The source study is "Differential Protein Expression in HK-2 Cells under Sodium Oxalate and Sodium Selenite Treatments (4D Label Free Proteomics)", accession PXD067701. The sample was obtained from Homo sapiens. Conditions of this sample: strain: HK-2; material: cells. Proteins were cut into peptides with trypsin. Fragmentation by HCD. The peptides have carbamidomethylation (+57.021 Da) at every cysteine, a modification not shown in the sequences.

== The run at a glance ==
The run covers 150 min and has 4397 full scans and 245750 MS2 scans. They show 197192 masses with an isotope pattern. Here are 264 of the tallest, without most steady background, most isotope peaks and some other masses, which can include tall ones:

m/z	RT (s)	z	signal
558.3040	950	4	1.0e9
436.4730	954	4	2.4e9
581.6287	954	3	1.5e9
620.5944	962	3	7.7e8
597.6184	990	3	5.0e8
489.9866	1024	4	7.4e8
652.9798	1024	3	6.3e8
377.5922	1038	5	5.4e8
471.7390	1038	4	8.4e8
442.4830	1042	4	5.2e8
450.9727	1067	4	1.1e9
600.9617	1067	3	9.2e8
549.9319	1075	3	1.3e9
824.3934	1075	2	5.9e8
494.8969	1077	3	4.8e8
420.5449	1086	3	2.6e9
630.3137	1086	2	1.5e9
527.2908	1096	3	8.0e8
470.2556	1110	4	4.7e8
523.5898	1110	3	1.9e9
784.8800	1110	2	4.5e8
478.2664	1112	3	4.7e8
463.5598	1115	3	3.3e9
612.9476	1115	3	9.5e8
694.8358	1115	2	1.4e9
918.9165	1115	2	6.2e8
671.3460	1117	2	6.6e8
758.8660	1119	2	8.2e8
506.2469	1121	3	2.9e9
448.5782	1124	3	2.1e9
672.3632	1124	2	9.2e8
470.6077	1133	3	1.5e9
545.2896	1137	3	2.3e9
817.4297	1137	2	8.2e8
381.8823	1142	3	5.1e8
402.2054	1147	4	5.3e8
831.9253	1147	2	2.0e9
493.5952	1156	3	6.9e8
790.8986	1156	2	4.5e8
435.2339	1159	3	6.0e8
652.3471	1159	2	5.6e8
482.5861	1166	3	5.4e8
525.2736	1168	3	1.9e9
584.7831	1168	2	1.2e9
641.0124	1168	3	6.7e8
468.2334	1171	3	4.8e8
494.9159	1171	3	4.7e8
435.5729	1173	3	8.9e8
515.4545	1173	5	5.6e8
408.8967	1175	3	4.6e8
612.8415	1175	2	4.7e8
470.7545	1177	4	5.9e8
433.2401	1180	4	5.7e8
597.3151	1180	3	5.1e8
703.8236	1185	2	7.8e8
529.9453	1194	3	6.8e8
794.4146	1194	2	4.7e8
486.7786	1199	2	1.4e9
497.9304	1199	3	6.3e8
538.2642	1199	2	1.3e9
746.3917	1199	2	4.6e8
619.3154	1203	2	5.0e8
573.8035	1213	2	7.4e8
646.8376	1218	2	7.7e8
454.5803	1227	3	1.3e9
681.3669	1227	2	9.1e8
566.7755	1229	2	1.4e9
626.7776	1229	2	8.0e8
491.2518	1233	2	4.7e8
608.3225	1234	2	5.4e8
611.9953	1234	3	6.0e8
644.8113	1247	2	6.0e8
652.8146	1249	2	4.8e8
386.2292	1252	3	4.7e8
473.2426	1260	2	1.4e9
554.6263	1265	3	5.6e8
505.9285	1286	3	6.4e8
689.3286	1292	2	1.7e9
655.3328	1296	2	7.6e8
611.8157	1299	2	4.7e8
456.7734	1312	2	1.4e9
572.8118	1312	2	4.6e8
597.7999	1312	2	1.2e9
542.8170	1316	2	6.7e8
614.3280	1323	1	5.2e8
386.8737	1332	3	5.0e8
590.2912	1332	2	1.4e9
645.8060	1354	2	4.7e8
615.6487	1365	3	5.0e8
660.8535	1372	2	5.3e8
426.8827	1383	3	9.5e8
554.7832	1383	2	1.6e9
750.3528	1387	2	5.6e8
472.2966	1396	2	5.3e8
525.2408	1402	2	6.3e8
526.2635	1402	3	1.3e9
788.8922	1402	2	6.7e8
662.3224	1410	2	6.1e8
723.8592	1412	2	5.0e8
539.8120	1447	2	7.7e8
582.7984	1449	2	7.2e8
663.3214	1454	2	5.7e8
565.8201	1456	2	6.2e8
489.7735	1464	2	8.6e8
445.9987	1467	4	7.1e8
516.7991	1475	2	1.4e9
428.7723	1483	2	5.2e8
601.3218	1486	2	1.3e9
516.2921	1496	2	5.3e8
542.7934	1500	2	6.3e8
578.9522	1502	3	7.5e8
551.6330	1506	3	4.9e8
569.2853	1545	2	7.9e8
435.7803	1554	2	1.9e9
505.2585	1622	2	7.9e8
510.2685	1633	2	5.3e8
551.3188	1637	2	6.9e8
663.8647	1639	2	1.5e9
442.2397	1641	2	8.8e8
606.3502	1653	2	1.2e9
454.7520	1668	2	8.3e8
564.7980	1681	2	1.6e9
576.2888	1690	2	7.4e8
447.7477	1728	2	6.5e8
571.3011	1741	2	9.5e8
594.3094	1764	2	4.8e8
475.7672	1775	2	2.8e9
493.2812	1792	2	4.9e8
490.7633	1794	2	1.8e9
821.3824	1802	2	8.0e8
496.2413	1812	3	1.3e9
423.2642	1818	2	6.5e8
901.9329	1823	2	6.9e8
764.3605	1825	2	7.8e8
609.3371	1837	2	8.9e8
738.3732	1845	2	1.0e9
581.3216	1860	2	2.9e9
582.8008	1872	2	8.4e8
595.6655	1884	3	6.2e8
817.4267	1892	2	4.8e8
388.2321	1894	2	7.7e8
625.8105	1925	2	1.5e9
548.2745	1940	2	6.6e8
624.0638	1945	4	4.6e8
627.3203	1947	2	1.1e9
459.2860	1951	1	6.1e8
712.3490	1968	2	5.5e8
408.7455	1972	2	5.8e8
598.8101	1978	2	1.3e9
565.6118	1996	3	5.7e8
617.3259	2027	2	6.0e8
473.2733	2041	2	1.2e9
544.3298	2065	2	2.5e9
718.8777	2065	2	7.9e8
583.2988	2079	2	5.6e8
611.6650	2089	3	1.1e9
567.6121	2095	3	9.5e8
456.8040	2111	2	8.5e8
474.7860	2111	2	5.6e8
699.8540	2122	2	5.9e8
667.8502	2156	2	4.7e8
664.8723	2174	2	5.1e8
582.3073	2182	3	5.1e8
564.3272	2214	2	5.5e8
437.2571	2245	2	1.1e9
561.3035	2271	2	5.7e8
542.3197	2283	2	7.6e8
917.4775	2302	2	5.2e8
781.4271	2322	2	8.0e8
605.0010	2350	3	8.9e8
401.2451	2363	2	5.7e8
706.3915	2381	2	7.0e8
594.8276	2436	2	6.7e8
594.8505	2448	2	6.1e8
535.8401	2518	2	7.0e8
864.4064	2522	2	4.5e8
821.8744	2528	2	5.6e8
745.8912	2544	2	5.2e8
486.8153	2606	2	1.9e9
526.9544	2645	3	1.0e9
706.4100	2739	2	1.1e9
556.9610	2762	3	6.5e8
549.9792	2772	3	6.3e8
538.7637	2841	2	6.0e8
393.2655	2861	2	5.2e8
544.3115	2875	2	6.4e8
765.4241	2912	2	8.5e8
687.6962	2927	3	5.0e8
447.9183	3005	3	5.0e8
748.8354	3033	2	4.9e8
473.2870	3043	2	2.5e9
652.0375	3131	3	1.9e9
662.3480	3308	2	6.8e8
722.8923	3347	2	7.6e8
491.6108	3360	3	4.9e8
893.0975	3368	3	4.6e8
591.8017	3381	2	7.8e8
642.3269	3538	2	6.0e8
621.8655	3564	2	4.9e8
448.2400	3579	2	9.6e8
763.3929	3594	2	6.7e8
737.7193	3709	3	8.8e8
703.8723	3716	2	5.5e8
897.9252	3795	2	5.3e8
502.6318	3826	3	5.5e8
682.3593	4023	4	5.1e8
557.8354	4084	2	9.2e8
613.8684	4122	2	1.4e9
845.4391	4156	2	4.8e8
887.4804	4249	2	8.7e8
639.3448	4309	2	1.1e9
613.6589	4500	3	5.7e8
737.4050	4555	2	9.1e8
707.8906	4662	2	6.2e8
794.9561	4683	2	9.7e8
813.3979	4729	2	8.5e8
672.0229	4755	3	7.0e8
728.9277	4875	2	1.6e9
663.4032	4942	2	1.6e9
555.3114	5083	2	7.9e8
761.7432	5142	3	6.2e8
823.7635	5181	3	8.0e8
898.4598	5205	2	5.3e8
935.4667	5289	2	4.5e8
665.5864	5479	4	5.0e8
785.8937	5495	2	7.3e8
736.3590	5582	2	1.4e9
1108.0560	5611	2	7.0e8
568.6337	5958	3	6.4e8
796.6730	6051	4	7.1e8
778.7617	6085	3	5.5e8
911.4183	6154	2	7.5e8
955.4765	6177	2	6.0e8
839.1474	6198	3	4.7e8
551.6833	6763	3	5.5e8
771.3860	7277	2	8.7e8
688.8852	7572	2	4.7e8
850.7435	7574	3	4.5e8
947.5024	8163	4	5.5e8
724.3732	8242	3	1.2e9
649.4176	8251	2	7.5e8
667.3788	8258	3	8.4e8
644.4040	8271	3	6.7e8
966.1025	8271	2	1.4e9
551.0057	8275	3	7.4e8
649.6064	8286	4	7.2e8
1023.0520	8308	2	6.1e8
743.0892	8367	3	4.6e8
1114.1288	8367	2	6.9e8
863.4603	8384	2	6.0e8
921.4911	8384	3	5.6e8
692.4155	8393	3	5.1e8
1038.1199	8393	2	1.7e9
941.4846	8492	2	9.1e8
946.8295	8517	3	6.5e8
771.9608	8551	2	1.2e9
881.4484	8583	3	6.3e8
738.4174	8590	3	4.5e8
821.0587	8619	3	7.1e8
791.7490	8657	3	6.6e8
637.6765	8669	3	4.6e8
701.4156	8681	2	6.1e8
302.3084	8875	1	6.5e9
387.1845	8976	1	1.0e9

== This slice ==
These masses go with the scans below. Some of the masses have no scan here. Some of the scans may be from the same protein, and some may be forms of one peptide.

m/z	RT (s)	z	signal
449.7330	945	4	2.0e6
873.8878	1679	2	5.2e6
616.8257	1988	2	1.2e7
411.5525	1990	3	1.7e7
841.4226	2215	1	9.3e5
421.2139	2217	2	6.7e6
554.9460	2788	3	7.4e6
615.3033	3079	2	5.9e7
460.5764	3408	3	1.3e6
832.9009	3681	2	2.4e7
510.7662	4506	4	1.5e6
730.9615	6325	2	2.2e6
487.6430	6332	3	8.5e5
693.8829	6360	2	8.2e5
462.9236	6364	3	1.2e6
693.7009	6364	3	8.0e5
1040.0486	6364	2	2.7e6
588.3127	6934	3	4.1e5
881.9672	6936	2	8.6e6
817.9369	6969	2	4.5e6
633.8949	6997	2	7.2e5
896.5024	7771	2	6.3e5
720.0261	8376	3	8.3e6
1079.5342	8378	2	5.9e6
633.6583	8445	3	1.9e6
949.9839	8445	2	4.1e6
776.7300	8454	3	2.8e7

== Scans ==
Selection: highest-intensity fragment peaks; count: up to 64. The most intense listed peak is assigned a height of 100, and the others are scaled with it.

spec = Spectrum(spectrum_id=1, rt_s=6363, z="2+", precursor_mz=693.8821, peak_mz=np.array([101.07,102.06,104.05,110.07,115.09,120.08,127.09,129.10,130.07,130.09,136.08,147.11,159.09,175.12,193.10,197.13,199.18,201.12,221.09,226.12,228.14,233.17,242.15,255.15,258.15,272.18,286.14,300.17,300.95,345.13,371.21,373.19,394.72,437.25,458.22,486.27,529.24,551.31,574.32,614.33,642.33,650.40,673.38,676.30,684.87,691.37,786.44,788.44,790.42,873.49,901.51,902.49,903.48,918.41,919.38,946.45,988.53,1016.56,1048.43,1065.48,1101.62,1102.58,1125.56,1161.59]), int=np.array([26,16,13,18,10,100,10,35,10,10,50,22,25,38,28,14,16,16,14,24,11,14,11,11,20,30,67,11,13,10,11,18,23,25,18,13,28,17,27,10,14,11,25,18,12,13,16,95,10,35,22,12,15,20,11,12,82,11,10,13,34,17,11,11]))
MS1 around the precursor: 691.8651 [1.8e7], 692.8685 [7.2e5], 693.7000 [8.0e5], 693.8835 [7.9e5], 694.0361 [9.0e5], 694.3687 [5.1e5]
Proposed sequence: DGLIDSLVHYVR (confidence 99%)
From: Plakophilin-2 (PKP2, Q99959)
Peak identities:
110.07	Imm-H
136.08	Imm-Y
175.12	y1
258.15	a3
286.14	b3
437.25	y3
551.31	y9^2
673.38	y5
684.87	prec-H2O^2
873.49	y7
988.53	y8
1101.62	y9

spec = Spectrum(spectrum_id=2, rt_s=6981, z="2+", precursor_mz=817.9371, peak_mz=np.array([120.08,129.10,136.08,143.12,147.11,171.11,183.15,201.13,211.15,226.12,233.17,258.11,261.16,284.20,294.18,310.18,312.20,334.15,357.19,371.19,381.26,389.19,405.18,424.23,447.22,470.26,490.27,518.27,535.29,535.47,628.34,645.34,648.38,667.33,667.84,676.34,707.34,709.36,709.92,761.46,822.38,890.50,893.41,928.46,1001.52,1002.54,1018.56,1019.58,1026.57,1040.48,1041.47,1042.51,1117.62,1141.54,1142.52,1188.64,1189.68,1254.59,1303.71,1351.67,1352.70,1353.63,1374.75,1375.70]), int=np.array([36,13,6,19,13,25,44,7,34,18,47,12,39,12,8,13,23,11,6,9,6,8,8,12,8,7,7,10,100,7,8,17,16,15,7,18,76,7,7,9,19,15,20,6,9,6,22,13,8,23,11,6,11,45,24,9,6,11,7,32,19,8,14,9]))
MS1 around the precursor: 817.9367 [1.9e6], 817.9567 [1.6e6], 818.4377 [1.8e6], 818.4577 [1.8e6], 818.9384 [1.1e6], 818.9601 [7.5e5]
Proposed sequence: GLLPLTFADPADYNK (confidence 99%)
From: Aconitate hydratase, mitochondrial (ACO2, Q99798)
Peak identities:
120.08	Imm-F
129.10	y1-H2O
136.08	Imm-Y
143.12	a2
147.11	y1
171.11	b2
261.16	y2
284.20	b3
294.18	PLT-H2O internal
312.20	PLT internal
334.15	FAD internal
381.26	b4
424.23	y3
645.34	PLTFAD internal
667.33	y12-H2O^2
667.84	y12-NH3^2
676.34	y12^2
707.34	y6
822.38	y7
893.41	y8
1040.48	y9
1141.54	y10
1351.67	y12

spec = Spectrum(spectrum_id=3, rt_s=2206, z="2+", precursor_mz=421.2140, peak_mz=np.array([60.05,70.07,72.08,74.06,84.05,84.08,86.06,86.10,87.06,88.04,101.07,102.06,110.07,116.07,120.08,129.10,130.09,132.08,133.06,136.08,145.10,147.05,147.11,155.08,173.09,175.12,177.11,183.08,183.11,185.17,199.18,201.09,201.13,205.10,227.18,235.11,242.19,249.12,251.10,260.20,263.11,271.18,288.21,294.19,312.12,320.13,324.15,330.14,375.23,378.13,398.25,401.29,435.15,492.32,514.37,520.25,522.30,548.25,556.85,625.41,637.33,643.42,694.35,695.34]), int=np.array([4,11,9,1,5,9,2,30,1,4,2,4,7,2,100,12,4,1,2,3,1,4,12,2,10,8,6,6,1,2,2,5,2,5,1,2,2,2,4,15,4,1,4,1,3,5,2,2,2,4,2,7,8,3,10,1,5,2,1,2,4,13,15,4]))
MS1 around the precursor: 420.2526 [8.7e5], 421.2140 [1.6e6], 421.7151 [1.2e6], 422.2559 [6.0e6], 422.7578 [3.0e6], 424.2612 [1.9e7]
Proposed sequence: FGDFDIK (confidence 99%)
From: PHD finger protein 6 (PHF6, Q8IWS0)
Peak identities:
84.08	Imm-K-NH3
86.10	Imm-L/I
88.04	Imm-D
120.08	Imm-F
129.10	y1-H2O
130.09	y1-NH3
147.11	y1
177.11	a2
205.10	b2
235.11	DF-CO internal
242.19	y2-H2O
260.20	y2
263.11	DF internal
320.13	b3
375.23	y3
378.13	DFD internal
522.30	y4
637.33	y5
694.35	y6

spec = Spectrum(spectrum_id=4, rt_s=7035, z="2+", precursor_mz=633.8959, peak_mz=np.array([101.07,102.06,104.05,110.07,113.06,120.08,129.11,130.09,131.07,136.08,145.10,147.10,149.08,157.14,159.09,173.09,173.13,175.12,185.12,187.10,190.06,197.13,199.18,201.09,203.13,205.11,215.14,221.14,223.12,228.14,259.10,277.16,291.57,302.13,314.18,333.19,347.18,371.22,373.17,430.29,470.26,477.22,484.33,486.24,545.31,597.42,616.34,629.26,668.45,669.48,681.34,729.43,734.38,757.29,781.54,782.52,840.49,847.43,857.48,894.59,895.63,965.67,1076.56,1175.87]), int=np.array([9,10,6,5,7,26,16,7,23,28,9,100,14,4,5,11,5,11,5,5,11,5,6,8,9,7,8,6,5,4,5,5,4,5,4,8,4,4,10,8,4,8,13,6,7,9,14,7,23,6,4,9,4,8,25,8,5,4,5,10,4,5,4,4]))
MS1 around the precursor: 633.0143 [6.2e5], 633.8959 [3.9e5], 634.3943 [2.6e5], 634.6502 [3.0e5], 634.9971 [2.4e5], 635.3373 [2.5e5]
Proposed sequence: TAEALLALPVLR (confidence 90%)
From: Membrane-associated tyrosine- and threonine-specific cdc2-inhibitory kinase (PKMYT1, Q99640)
Peak identities:
102.06	Imm-E
145.10	a2
173.09	b2
175.12	y1
302.13	b3
373.17	b4
484.33	y4
597.42	y5
668.45	y6
781.54	y7
965.67	y9

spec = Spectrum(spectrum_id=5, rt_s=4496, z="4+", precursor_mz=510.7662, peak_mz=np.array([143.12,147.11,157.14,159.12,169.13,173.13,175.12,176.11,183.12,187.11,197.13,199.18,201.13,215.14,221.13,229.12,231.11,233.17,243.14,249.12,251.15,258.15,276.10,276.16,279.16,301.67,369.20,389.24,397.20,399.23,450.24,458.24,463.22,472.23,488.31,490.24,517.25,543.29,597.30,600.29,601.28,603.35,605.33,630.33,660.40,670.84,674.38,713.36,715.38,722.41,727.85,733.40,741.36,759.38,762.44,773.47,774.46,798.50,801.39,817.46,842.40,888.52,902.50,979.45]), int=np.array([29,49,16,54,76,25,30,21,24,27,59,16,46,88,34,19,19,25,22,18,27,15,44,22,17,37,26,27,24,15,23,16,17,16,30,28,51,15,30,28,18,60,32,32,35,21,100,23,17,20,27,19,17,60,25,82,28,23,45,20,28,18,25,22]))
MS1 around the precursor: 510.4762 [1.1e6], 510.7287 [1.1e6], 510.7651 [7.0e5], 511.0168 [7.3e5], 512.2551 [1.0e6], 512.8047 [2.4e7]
Proposed sequence: EIPVFNFTIHEIHCQR (confidence 99%)
From: TRAF-type zinc finger domain-containing protein 1 (TRAFD1, O14545)
Peak identities:
175.12	y1
215.14	a2
243.14	b2
463.22	y3
490.24	y7^2
597.30	y9^2
670.84	y10^2
713.36	y5
727.85	y11^2
801.39	y12^2
842.40	y6
979.45	y7

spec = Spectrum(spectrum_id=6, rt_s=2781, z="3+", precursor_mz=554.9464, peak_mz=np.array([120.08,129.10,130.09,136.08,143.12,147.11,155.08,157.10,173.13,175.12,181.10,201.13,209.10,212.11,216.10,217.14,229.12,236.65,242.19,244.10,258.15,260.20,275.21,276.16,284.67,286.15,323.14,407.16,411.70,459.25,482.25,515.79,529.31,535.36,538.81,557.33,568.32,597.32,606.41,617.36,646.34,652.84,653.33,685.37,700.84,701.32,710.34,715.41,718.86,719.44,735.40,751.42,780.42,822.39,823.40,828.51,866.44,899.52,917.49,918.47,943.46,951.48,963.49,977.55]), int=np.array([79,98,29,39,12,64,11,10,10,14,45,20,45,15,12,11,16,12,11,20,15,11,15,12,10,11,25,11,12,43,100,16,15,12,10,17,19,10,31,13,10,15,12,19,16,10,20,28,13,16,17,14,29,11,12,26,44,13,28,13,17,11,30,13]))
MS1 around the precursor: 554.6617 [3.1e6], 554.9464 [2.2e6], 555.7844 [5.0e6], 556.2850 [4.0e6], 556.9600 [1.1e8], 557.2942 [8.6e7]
Proposed sequence: EPNEYIHYDLLEK (confidence 99%)
From: Aconitate hydratase, mitochondrial (ACO2, Q99798)
Peak identities:
129.10	y1-H2O
130.09	y1-NH3
136.08	Imm-Y
147.11	y1
209.10	b2-H2O
258.15	y2-H2O
276.16	y2
323.14	b3-H2O
407.16	NEY internal
459.25	y7^2
515.79	y8^2
597.32	y9^2
617.36	y5
652.84	y10-H2O^2
653.33	y10-NH3^2
710.34	y11-NH3^2
718.86	y11^2
780.42	y6
917.49	y7

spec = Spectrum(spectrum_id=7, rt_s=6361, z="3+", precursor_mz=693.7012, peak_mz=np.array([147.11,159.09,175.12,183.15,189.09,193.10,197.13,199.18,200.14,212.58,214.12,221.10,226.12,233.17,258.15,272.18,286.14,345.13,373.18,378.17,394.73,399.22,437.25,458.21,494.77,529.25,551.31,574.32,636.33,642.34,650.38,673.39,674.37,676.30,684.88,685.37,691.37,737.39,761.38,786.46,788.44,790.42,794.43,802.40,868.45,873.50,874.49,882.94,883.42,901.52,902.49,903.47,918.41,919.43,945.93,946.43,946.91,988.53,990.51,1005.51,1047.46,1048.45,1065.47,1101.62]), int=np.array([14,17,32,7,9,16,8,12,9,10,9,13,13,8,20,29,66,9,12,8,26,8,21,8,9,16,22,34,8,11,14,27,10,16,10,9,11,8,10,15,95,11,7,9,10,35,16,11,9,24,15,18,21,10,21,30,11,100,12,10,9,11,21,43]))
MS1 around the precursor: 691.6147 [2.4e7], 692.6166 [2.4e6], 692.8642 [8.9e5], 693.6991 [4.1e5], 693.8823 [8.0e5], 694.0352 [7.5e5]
Proposed sequence: AM(+15.99)RRCDGLIDSLVHYVR at M+2 (confidence 99%)
From: Plakophilin-2 (PKP2, Q99959)
Peak identities:
175.12	y1
286.14	DGL internal
437.25	y3
494.77	y8^2
551.31	y9^2
574.32	y4
673.39	y5
684.88	y12-H2O^2
685.37	y12-NH3^2
786.46	y6
873.50	y7
988.53	y8
1101.62	y9

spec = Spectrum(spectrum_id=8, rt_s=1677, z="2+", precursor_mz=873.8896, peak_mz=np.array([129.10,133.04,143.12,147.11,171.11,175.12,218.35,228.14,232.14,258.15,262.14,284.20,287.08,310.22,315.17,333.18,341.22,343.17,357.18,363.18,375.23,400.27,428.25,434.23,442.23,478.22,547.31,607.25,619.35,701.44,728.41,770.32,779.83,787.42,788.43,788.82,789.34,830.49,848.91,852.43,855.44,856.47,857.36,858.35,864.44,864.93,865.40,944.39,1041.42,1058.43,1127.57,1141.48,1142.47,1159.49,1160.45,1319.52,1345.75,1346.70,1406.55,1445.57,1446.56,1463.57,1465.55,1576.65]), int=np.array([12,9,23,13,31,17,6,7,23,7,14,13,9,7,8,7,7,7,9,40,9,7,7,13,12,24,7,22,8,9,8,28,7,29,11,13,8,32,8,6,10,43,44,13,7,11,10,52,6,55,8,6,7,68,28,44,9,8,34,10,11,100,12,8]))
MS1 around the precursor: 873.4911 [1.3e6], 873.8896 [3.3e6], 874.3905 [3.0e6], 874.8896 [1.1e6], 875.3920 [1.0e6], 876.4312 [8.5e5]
Proposed sequence: GLIGSCTNSSYEDMGR (confidence 99%)
From: Aconitate hydratase, mitochondrial (ACO2, Q99798)
Peak identities:
133.04	Imm-C(cam)
143.12	a2
171.11	b2
175.12	y1
232.14	y2
258.15	IGS internal
284.20	b3
341.22	b4
363.18	y3
428.25	b5
478.22	y4
607.25	y5
770.32	y6
779.83	y14-H2O^2
788.82	y14^2
857.36	y7
944.39	y8
1058.43	y9
1141.48	y10-H2O
1142.47	y10-H2O iso1
1159.49	y10
1319.52	y11
1406.55	y12
1445.57	y13-H2O
1446.56	y13-NH3
1463.57	y13
1576.65	y14

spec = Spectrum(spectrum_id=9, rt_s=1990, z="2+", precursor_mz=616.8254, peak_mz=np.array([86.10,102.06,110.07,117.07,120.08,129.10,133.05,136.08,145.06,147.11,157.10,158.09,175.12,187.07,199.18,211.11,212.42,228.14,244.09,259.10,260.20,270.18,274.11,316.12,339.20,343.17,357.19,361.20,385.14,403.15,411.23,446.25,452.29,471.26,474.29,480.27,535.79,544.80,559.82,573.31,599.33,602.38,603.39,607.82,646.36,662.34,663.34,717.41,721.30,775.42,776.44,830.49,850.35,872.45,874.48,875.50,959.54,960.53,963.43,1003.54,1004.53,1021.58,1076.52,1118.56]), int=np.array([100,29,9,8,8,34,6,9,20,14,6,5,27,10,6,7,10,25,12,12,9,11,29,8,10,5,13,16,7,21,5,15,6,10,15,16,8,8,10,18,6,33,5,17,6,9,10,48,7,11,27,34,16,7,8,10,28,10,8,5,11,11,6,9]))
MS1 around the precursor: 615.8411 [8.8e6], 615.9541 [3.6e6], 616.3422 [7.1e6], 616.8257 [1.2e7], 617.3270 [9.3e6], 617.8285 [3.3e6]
Proposed sequence: SGEELDKLWR (confidence 99%)
From: Alpha-2-macroglobulin receptor-associated protein (LRPAP1, P30533)
Peak identities:
86.10	Imm-L/I
102.06	Imm-E
117.07	a2
145.06	b2
158.09	y1-NH3
175.12	y1
187.07	GE internal
259.10	EE internal
274.11	b3
316.12	GEE internal
361.20	y2
385.14	b4-H2O
403.15	b4
474.29	y3
480.27	y7^2
535.79	y8-H2O^2
544.80	y8^2
573.31	y9^2
602.38	y4
607.82	prec-H2O^2
717.41	y5
830.49	y6
872.45	b8
959.54	y7

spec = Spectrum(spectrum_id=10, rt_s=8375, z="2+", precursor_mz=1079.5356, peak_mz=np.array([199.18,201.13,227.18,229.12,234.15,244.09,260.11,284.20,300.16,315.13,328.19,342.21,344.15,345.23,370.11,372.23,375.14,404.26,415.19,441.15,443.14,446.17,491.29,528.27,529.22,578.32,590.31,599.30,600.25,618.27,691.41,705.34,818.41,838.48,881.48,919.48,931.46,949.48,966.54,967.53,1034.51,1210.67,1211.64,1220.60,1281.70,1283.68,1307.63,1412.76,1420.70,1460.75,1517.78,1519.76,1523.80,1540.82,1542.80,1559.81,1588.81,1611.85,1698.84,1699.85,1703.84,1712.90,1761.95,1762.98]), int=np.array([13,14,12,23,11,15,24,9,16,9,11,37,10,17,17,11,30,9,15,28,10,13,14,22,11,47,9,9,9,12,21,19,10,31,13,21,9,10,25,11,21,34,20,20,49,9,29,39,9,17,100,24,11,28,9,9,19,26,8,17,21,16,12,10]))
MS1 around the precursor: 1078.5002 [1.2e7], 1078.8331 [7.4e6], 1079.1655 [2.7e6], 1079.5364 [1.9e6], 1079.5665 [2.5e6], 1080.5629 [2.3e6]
Proposed sequence: MQDATAQMAMLQFISSGLSK (confidence 99%)
From: Aconitate hydratase, mitochondrial (ACO2, Q99798)
Peak identities:
234.15	y2
260.11	b2
315.13	QDA internal
375.14	b3
404.26	y4
446.17	b4
491.29	y5
529.22	b5-H2O
578.32	y6
600.25	b6-H2O
618.27	b6
691.41	y7
838.48	y8
966.54	y9
1210.67	y11
1281.70	y12
1412.76	y13
1540.82	y14
1611.85	y15
1712.90	y16

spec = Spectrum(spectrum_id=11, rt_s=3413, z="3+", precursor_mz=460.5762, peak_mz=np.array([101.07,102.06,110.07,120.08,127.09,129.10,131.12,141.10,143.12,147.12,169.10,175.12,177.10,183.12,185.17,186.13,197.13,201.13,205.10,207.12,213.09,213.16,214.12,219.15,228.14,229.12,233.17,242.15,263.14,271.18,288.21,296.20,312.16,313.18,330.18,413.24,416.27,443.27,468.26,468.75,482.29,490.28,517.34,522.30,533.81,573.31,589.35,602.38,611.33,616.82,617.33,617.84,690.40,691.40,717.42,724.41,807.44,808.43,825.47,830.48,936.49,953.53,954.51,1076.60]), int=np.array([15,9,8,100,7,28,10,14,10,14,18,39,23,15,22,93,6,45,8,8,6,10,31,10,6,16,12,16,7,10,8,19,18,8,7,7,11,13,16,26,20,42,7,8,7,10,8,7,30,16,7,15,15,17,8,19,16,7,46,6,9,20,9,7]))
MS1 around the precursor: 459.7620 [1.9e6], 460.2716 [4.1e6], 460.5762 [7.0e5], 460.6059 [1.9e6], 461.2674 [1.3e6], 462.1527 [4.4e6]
Relative to scan 9, the neutral mass is about 147.07 Da heavier. Shared peaks include that scan's y1, y4, y5, y6 and y9^2.
Proposed sequence: FSGEELDKLWR (confidence 98%)
From: Alpha-2-macroglobulin receptor-associated protein (LRPAP1, P30533)
Peak identities:
102.06	Imm-E
120.08	Imm-F
175.12	y1
207.12	a2
573.31	y9^2
602.38	y4
616.82	y10^2
717.42	y5
830.48	y6
Probably co-isolated: NVVLQTLEGHLR, charge 3, m/z 460.27; its peaks: b2 214.12, y2 288.21, y4 482.29, y5 611.33, y6 724.41, y7 825.47, y8 953.53

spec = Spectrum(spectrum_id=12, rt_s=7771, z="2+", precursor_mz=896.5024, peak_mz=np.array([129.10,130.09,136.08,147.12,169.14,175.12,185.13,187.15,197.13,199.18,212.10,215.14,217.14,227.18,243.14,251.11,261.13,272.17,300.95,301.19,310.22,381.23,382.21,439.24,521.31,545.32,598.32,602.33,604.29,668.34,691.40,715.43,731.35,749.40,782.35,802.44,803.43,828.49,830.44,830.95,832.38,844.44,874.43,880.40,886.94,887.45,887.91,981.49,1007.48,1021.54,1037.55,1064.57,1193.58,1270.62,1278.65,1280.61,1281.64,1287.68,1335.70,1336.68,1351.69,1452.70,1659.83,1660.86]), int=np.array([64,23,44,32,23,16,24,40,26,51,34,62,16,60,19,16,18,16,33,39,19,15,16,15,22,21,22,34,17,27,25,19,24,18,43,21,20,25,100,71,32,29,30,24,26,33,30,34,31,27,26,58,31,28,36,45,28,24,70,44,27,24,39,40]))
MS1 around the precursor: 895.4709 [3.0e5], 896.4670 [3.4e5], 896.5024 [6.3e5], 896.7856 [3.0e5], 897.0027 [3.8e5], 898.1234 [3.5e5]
Proposed sequence: LLLTASGDGCLGIFNIK (confidence 99%)
From: WD repeat-containing protein 55 (WDR55, Q9H6Y2)
Peak identities:
130.09	y1-NH3
147.12	y1
199.18	a2
227.18	b2
521.31	y4
830.95	y16-H2O^2
1021.54	y9
1193.58	y11
1280.61	y12
1351.69	y13
1452.70	y14
1660.86	y16-H2O

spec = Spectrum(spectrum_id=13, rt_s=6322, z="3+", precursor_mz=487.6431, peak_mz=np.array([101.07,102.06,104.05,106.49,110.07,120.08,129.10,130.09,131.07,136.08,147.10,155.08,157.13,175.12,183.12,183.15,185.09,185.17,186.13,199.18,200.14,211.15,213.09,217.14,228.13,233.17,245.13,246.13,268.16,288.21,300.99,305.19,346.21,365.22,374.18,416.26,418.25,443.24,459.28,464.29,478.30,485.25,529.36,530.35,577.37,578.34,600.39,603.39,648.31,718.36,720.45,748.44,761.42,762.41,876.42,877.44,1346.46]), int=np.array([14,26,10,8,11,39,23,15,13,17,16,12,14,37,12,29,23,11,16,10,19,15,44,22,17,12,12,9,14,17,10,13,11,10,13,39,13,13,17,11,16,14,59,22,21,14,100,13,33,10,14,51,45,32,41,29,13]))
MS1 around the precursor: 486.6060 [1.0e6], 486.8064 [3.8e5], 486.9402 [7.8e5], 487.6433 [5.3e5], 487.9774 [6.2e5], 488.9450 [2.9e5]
Proposed sequence: IPPGLVNGLALQLR (confidence 99%)
From: BH3-interacting domain death agonist (BID, P55957)
Peak identities:
101.07	Imm-Q
175.12	y1
183.15	a2
211.15	b2
288.21	y2
365.22	b4
416.26	y3
464.29	PPGLV internal
478.30	b5
529.36	y4
577.37	b6
600.39	y5
720.45	a8
748.44	b8

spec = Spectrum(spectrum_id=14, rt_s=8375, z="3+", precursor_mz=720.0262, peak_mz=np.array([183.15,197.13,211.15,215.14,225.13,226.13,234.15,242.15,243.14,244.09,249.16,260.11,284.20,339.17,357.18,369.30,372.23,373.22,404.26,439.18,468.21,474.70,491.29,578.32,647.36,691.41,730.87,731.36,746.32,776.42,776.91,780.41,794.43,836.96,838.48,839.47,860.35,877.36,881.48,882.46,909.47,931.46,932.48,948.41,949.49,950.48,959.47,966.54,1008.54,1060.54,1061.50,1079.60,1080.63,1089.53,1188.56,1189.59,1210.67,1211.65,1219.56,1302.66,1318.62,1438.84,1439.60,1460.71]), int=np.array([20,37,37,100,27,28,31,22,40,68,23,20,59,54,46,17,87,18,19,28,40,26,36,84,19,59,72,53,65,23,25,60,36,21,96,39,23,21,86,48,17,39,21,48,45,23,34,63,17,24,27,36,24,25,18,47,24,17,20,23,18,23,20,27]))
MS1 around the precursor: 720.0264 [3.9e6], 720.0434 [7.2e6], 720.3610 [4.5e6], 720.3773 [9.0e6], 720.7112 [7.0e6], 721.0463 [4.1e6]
The same neutral mass as scan 10, at another charge and at about the same time. Recurring here: scan 10's y2, y4, y5, y6, y7, y8, y9 and y11.
Proposed sequence: MQDATAQMAMLQFISSGLSK (confidence 99%)
From: Aconitate hydratase, mitochondrial (ACO2, Q99798)
Peak identities:
234.15	y2
260.11	b2
404.26	y4
491.29	y5
578.32	y6
691.41	y7
746.32	b7
838.48	y8
860.35	b8-NH3
877.36	b8
948.41	b9
966.54	y9
1210.67	y11

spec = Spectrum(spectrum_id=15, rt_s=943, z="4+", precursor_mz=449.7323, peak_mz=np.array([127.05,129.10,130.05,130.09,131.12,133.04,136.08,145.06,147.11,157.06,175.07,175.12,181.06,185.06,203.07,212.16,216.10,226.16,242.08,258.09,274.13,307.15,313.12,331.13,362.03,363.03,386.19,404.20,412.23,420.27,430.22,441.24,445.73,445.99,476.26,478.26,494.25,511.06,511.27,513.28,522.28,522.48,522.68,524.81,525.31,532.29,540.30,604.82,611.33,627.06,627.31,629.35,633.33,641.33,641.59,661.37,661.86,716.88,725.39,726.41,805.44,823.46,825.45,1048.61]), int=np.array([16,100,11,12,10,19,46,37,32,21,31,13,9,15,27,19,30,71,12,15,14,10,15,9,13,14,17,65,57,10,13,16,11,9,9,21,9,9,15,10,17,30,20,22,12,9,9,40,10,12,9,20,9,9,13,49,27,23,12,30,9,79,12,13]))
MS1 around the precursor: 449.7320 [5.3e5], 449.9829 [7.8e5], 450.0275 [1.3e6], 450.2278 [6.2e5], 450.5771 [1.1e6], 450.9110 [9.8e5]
Proposed sequence: GSDSQLCPKPPPKPCK (confidence 99%)
From: Breast cancer anti-estrogen resistance protein 3 (BCAR3, O75815)
Peak identities:
127.05	b2-H2O
129.10	y1-H2O
130.09	y1-NH3
133.04	Imm-C(cam)
145.06	b2
147.11	y1
175.07	SD-CO internal
185.06	SD-H2O internal
203.07	SD internal
216.10	SQ internal
226.16	PK internal
242.08	b3-H2O
258.09	CP internal
274.13	LC internal
307.15	y2
386.19	y3-H2O
404.20	y3
412.23	y7^2
420.27	PKPP internal
441.24	y11^3
524.81	y9^2
532.29	y4
604.82	y10^2
629.35	y5
661.37	y11^2
716.88	y12-NH3^2
725.39	y12^2
726.41	y6
823.46	y7
1048.61	y9

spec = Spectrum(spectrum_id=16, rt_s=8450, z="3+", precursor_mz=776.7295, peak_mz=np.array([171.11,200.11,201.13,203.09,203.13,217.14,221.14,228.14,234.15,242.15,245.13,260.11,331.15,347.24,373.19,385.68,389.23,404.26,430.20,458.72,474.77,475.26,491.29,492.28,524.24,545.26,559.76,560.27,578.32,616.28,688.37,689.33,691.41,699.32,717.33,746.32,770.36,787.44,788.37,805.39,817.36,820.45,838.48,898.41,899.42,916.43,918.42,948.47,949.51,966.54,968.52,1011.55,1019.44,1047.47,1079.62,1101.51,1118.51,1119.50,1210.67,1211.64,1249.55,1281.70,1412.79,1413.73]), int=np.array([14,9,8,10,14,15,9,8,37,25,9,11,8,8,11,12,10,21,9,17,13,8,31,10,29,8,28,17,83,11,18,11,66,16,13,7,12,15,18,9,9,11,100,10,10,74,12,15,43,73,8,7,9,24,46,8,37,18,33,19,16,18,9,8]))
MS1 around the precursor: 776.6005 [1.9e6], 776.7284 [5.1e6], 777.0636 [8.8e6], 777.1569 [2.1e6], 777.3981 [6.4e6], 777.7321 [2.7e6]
Compared with scan 14, this peptide measures about 170.11 Da heavier. The peaks in common include scan 14's y2, y4, y5, y6, y7, y8, y9 and y11. Shifted by that mass: scan 14's b7 to 916.43 (b9 here), b8 to 1047.47 (b10 here), b9 to 1118.51 (b11 here).
Proposed sequence: VAMQDATAQMAMLQFISSGLSK (confidence 99%)
From: Aconitate hydratase, mitochondrial (ACO2, Q99798)
Peak identities:
171.11	b2
200.11	AQ internal
201.13	IS internal
203.09	AM internal
217.14	ML-CO internal
234.15	y2
242.15	LQ internal
245.13	ML internal
260.11	MQ internal
331.15	AMQ internal
347.24	y3
373.19	MLQ internal
404.26	y4
474.77	y9-H2O^2
475.26	y9-NH3^2
491.29	y5
578.32	y6
616.28	b6
691.41	y7
699.32	b7-H2O
717.33	b7
770.36	b8-H2O
788.37	b8
838.48	y8
916.43	b9
949.51	y9-NH3
966.54	y9
1047.47	b10
1079.62	y10
1118.51	b11
1210.67	y11
1249.55	b12
1281.70	y12

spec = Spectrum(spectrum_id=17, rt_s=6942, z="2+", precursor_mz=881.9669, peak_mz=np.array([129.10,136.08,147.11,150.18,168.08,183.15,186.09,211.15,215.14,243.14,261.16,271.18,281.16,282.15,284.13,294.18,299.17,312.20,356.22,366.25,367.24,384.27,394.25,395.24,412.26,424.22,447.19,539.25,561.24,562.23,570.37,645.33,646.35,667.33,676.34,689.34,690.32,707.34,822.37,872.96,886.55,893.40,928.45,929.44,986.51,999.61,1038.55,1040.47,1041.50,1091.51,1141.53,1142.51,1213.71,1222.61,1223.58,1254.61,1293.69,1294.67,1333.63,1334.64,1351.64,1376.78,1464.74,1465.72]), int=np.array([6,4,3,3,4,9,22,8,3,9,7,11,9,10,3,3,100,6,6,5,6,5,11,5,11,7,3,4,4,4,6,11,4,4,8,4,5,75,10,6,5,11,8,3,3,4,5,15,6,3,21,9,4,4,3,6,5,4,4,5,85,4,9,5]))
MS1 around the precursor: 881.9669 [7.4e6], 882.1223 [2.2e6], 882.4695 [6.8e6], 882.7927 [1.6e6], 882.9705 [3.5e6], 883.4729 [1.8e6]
Relative to scan 2, the neutral mass is about 128.06 Da heavier. Recurring here: that scan's y3, y6, y7, y8, y9, y10, y12 and y12^2. Moved by the same mass: scan 2's b2 to 299.17 (b3 here), b3 to 412.26 (b4 here).
Proposed sequence: QGLLPLTFADPADYNK (confidence 99%)
From: Aconitate hydratase, mitochondrial (ACO2, Q99798)
Peak identities:
129.10	y1-H2O
136.08	Imm-Y
147.11	y1
168.08	b2-H2O
183.15	LP-CO internal
186.09	b2
211.15	LP internal
215.14	LT internal
261.16	y2
271.18	a3
281.16	b3-H2O
282.15	b3-NH3
284.13	ADP internal
294.18	PLT-H2O internal
299.17	b3
312.20	PLT internal
394.25	b4-H2O
395.24	b4-NH3
412.26	b4
424.22	y3
447.19	PADY internal
539.25	y4
561.24	PADYN internal
645.33	PLTFAD internal
667.33	y12-H2O^2
676.34	y12^2
689.34	y6-H2O
690.32	y6-NH3
707.34	y6
822.37	y7
872.96	prec-H2O^2
893.40	y8
1038.55	b10-H2O
1040.47	y9
1141.53	y10
1254.61	y11
1333.63	y12-H2O
1334.64	y12-NH3
1351.64	y12
1464.74	y13

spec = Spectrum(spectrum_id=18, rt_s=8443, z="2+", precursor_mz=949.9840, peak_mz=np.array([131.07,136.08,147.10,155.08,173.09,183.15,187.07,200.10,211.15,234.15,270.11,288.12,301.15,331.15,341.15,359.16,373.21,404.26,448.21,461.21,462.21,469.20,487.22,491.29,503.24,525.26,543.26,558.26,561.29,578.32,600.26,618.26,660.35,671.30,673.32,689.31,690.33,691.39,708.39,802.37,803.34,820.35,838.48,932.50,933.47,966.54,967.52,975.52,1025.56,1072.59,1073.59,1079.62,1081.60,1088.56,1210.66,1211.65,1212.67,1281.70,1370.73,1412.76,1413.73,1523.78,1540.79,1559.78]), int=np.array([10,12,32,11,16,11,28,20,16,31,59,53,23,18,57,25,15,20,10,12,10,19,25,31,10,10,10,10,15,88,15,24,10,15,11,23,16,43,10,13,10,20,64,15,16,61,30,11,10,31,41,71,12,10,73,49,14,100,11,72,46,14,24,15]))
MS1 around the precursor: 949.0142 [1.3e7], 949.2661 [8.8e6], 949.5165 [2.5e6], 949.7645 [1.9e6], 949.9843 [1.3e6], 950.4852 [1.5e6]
Compared with scan 10, this peptide measures about 259.10 Da lighter. Shared peaks include scan 10's y6, y7, y8, y9, y11, y12, y13 and y14. Moved by the same mass: scan 10's b4 to 187.07 (b2 here), b6 to 359.16 (b4 here).
Proposed sequence: DATAQMAMLQFISSGLSK (confidence 99%)
From: Aconitate hydratase, mitochondrial (ACO2, Q99798)
Peak identities:
155.08	AT-H2O internal
173.09	AT internal
187.07	b2
200.10	AQ internal
234.15	y2
270.11	b3-H2O
288.12	b3
301.15	TAQ internal
331.15	AQM internal
341.15	b4-H2O
359.16	b4
404.26	y4
469.20	b5-H2O
487.22	b5
491.29	y5
561.29	y6-NH3
578.32	y6
600.26	b6-H2O
618.26	b6
671.30	b7-H2O
689.31	b7
691.39	y7
820.35	b8
838.48	y8
966.54	y9
1079.62	y10
1210.66	y11
1281.70	y12
1412.76	y13
1523.78	y14-NH3
1540.79	y14

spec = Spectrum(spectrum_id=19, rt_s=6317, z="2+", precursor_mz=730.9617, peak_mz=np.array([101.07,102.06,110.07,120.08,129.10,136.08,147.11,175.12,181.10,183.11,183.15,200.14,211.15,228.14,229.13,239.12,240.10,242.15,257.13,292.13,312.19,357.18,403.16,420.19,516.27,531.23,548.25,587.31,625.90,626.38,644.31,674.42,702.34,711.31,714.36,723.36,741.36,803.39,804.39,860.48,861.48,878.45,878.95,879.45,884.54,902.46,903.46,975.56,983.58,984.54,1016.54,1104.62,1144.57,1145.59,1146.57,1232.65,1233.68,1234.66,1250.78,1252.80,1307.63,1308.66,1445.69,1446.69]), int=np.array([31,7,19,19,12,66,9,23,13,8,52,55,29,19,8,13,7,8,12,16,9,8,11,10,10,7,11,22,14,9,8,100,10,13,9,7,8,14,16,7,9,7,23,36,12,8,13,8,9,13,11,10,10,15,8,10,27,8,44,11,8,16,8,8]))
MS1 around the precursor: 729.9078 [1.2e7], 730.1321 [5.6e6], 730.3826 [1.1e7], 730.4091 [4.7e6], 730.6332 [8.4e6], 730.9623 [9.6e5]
Proposed sequence: IPPGLVNGLALQLR (confidence 85%)
From: BH3-interacting domain death agonist (BID, P55957)
Peak identities:
101.07	Imm-Q
175.12	y1
183.15	a2
211.15	b2
242.15	GLA internal
625.90	y12^2
674.42	y13^2
884.54	y8
1250.78	y12

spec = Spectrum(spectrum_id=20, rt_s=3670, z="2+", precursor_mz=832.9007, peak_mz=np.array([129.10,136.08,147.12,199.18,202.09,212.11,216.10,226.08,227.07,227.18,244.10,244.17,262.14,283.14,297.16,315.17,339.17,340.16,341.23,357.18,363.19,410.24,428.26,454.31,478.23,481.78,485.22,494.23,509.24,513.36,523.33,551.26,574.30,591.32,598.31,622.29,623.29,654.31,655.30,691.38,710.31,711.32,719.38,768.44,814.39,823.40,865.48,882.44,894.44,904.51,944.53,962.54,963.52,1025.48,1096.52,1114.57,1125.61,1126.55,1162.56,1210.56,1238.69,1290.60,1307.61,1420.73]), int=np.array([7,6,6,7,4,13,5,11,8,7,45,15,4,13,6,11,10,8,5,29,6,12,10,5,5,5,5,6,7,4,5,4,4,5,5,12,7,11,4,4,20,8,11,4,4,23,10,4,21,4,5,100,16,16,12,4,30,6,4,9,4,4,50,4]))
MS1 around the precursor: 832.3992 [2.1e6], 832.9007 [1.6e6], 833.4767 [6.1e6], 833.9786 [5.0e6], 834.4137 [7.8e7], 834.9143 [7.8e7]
Proposed sequence: none found

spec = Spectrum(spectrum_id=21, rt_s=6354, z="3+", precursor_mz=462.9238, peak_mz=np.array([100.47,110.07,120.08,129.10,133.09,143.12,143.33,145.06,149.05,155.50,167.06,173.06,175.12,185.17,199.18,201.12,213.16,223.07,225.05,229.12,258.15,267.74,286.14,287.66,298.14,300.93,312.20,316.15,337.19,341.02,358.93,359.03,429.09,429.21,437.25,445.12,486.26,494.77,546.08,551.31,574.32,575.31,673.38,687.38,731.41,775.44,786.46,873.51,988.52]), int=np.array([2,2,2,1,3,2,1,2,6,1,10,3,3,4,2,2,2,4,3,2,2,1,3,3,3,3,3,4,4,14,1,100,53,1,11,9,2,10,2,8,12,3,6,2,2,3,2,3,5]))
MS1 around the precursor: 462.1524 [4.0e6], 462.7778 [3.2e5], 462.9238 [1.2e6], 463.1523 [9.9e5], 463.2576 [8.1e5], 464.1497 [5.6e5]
Same neutral mass as scan 1, at another charge and at about the same time. Shared peaks include scan 1's b3, y1, y3, y5, y7, y8 and y9^2.
Proposed sequence: DGLIDSLVHYVR (confidence 99%)
From: Plakophilin-2 (PKP2, Q99959)
Peak identities:
110.07	Imm-H
145.06	a2
173.06	b2
175.12	y1
258.15	a3
286.14	b3
287.66	y4^2
298.14	IDS-H2O internal
316.15	IDS internal
337.19	y5^2
437.25	y3
486.26	y8-NH3^2
494.77	y8^2
551.31	y9^2
574.32	y4
673.38	y5
786.46	y6
873.51	y7
988.52	y8

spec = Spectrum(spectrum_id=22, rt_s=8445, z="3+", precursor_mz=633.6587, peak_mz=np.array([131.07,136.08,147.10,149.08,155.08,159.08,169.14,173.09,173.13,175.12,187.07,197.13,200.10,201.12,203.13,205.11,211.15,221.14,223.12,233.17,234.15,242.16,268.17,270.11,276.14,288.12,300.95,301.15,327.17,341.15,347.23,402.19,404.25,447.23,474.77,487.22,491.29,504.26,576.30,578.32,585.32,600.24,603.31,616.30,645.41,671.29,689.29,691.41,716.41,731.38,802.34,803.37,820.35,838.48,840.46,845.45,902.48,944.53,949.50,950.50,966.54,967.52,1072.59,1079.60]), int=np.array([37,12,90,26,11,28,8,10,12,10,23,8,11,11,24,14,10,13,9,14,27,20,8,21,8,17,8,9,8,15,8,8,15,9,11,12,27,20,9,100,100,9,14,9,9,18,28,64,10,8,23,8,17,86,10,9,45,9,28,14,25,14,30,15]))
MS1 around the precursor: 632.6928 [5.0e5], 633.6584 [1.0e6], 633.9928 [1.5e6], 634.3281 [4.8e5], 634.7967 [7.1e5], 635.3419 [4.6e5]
Same neutral mass as scan 18, in a different charge state and at about the same time. The peaks in common include scan 18's b8, y2, y4, y5, y6, y7, y8 and y9.
Proposed sequence: DATAQMAMLQFISSGLSK (confidence 99%)
From: Aconitate hydratase, mitochondrial (ACO2, Q99798)
Peak identities:
155.08	AT-H2O internal
159.08	a2
173.09	AT internal
173.13	IS-CO internal
187.07	b2
200.10	AQ internal
201.12	IS internal
234.15	y2
270.11	b3-H2O
276.14	QF internal
288.12	b3
301.15	TAQ internal
341.15	b4-H2O
347.23	y3
402.19	AQMA internal
404.25	y4
474.77	y9-H2O^2
487.22	b5
491.29	y5
578.32	y6
600.24	b6-H2O
671.29	b7-H2O
689.29	b7
691.41	y7
802.34	b8-H2O
820.35	b8
838.48	y8
949.50	y9-NH3
966.54	y9

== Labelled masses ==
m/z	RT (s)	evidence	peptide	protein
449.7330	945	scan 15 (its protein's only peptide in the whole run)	GSDSQLCPKPPPKPCK	BCAR3 (rests on one peptide)
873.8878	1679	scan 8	GLIGSCTNSSYEDMGR	ACO2
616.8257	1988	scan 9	SGEELDKLWR	LRPAP1
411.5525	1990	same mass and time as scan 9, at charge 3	SGEELDKLWR	LRPAP1
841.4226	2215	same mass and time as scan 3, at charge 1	FGDFDIK	PHF6
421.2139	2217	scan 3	FGDFDIK	PHF6
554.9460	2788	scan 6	EPNEYIHYDLLEK	ACO2
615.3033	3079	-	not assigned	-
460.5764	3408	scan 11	FSGEELDKLWR	LRPAP1
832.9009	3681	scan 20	not assigned	-
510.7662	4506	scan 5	EIPVFNFTIHEIHCQR	TRAFD1
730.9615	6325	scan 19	IPPGLVNGLALQLR	BID
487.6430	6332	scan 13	IPPGLVNGLALQLR	BID
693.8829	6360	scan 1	DGLIDSLVHYVR	PKP2
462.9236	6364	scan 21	DGLIDSLVHYVR	PKP2
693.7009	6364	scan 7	AM(+15.99)RRCDGLIDSLVHYVR at M+2	PKP2
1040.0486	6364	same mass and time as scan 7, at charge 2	AM(+15.99)RRCDGLIDSLVHYVR at M+2	PKP2
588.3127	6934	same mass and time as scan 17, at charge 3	QGLLPLTFADPADYNK	ACO2
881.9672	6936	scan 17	QGLLPLTFADPADYNK	ACO2
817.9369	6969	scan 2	GLLPLTFADPADYNK	ACO2
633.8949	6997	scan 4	TAEALLALPVLR	PKMYT1
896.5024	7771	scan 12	LLLTASGDGCLGIFNIK	WDR55
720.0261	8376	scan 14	MQDATAQMAMLQFISSGLSK	ACO2
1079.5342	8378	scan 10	MQDATAQMAMLQFISSGLSK	ACO2
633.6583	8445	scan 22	DATAQMAMLQFISSGLSK	ACO2
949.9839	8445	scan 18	DATAQMAMLQFISSGLSK	ACO2
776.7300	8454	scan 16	VAMQDATAQMAMLQFISSGLSK	ACO2

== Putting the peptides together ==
- Scans 1, 7 and 21: 2 peptides of Plakophilin-2 (PKP2, Q99959). These scans cover residues 575-591 of its 881 residues.
- Scans 2, 6, 8, 10, 14, 16, 17, 18 and 22: 7 peptides of Aconitate hydratase, mitochondrial (ACO2, Q99798). These scans cover residues 38-50, 96-117, 380-395 and 702-717 of its 780 residues.
- Scans 9 and 11: 2 peptides of Alpha-2-macroglobulin receptor-associated protein (LRPAP1, P30533). These scans cover residues 164-174 of its 357 residues.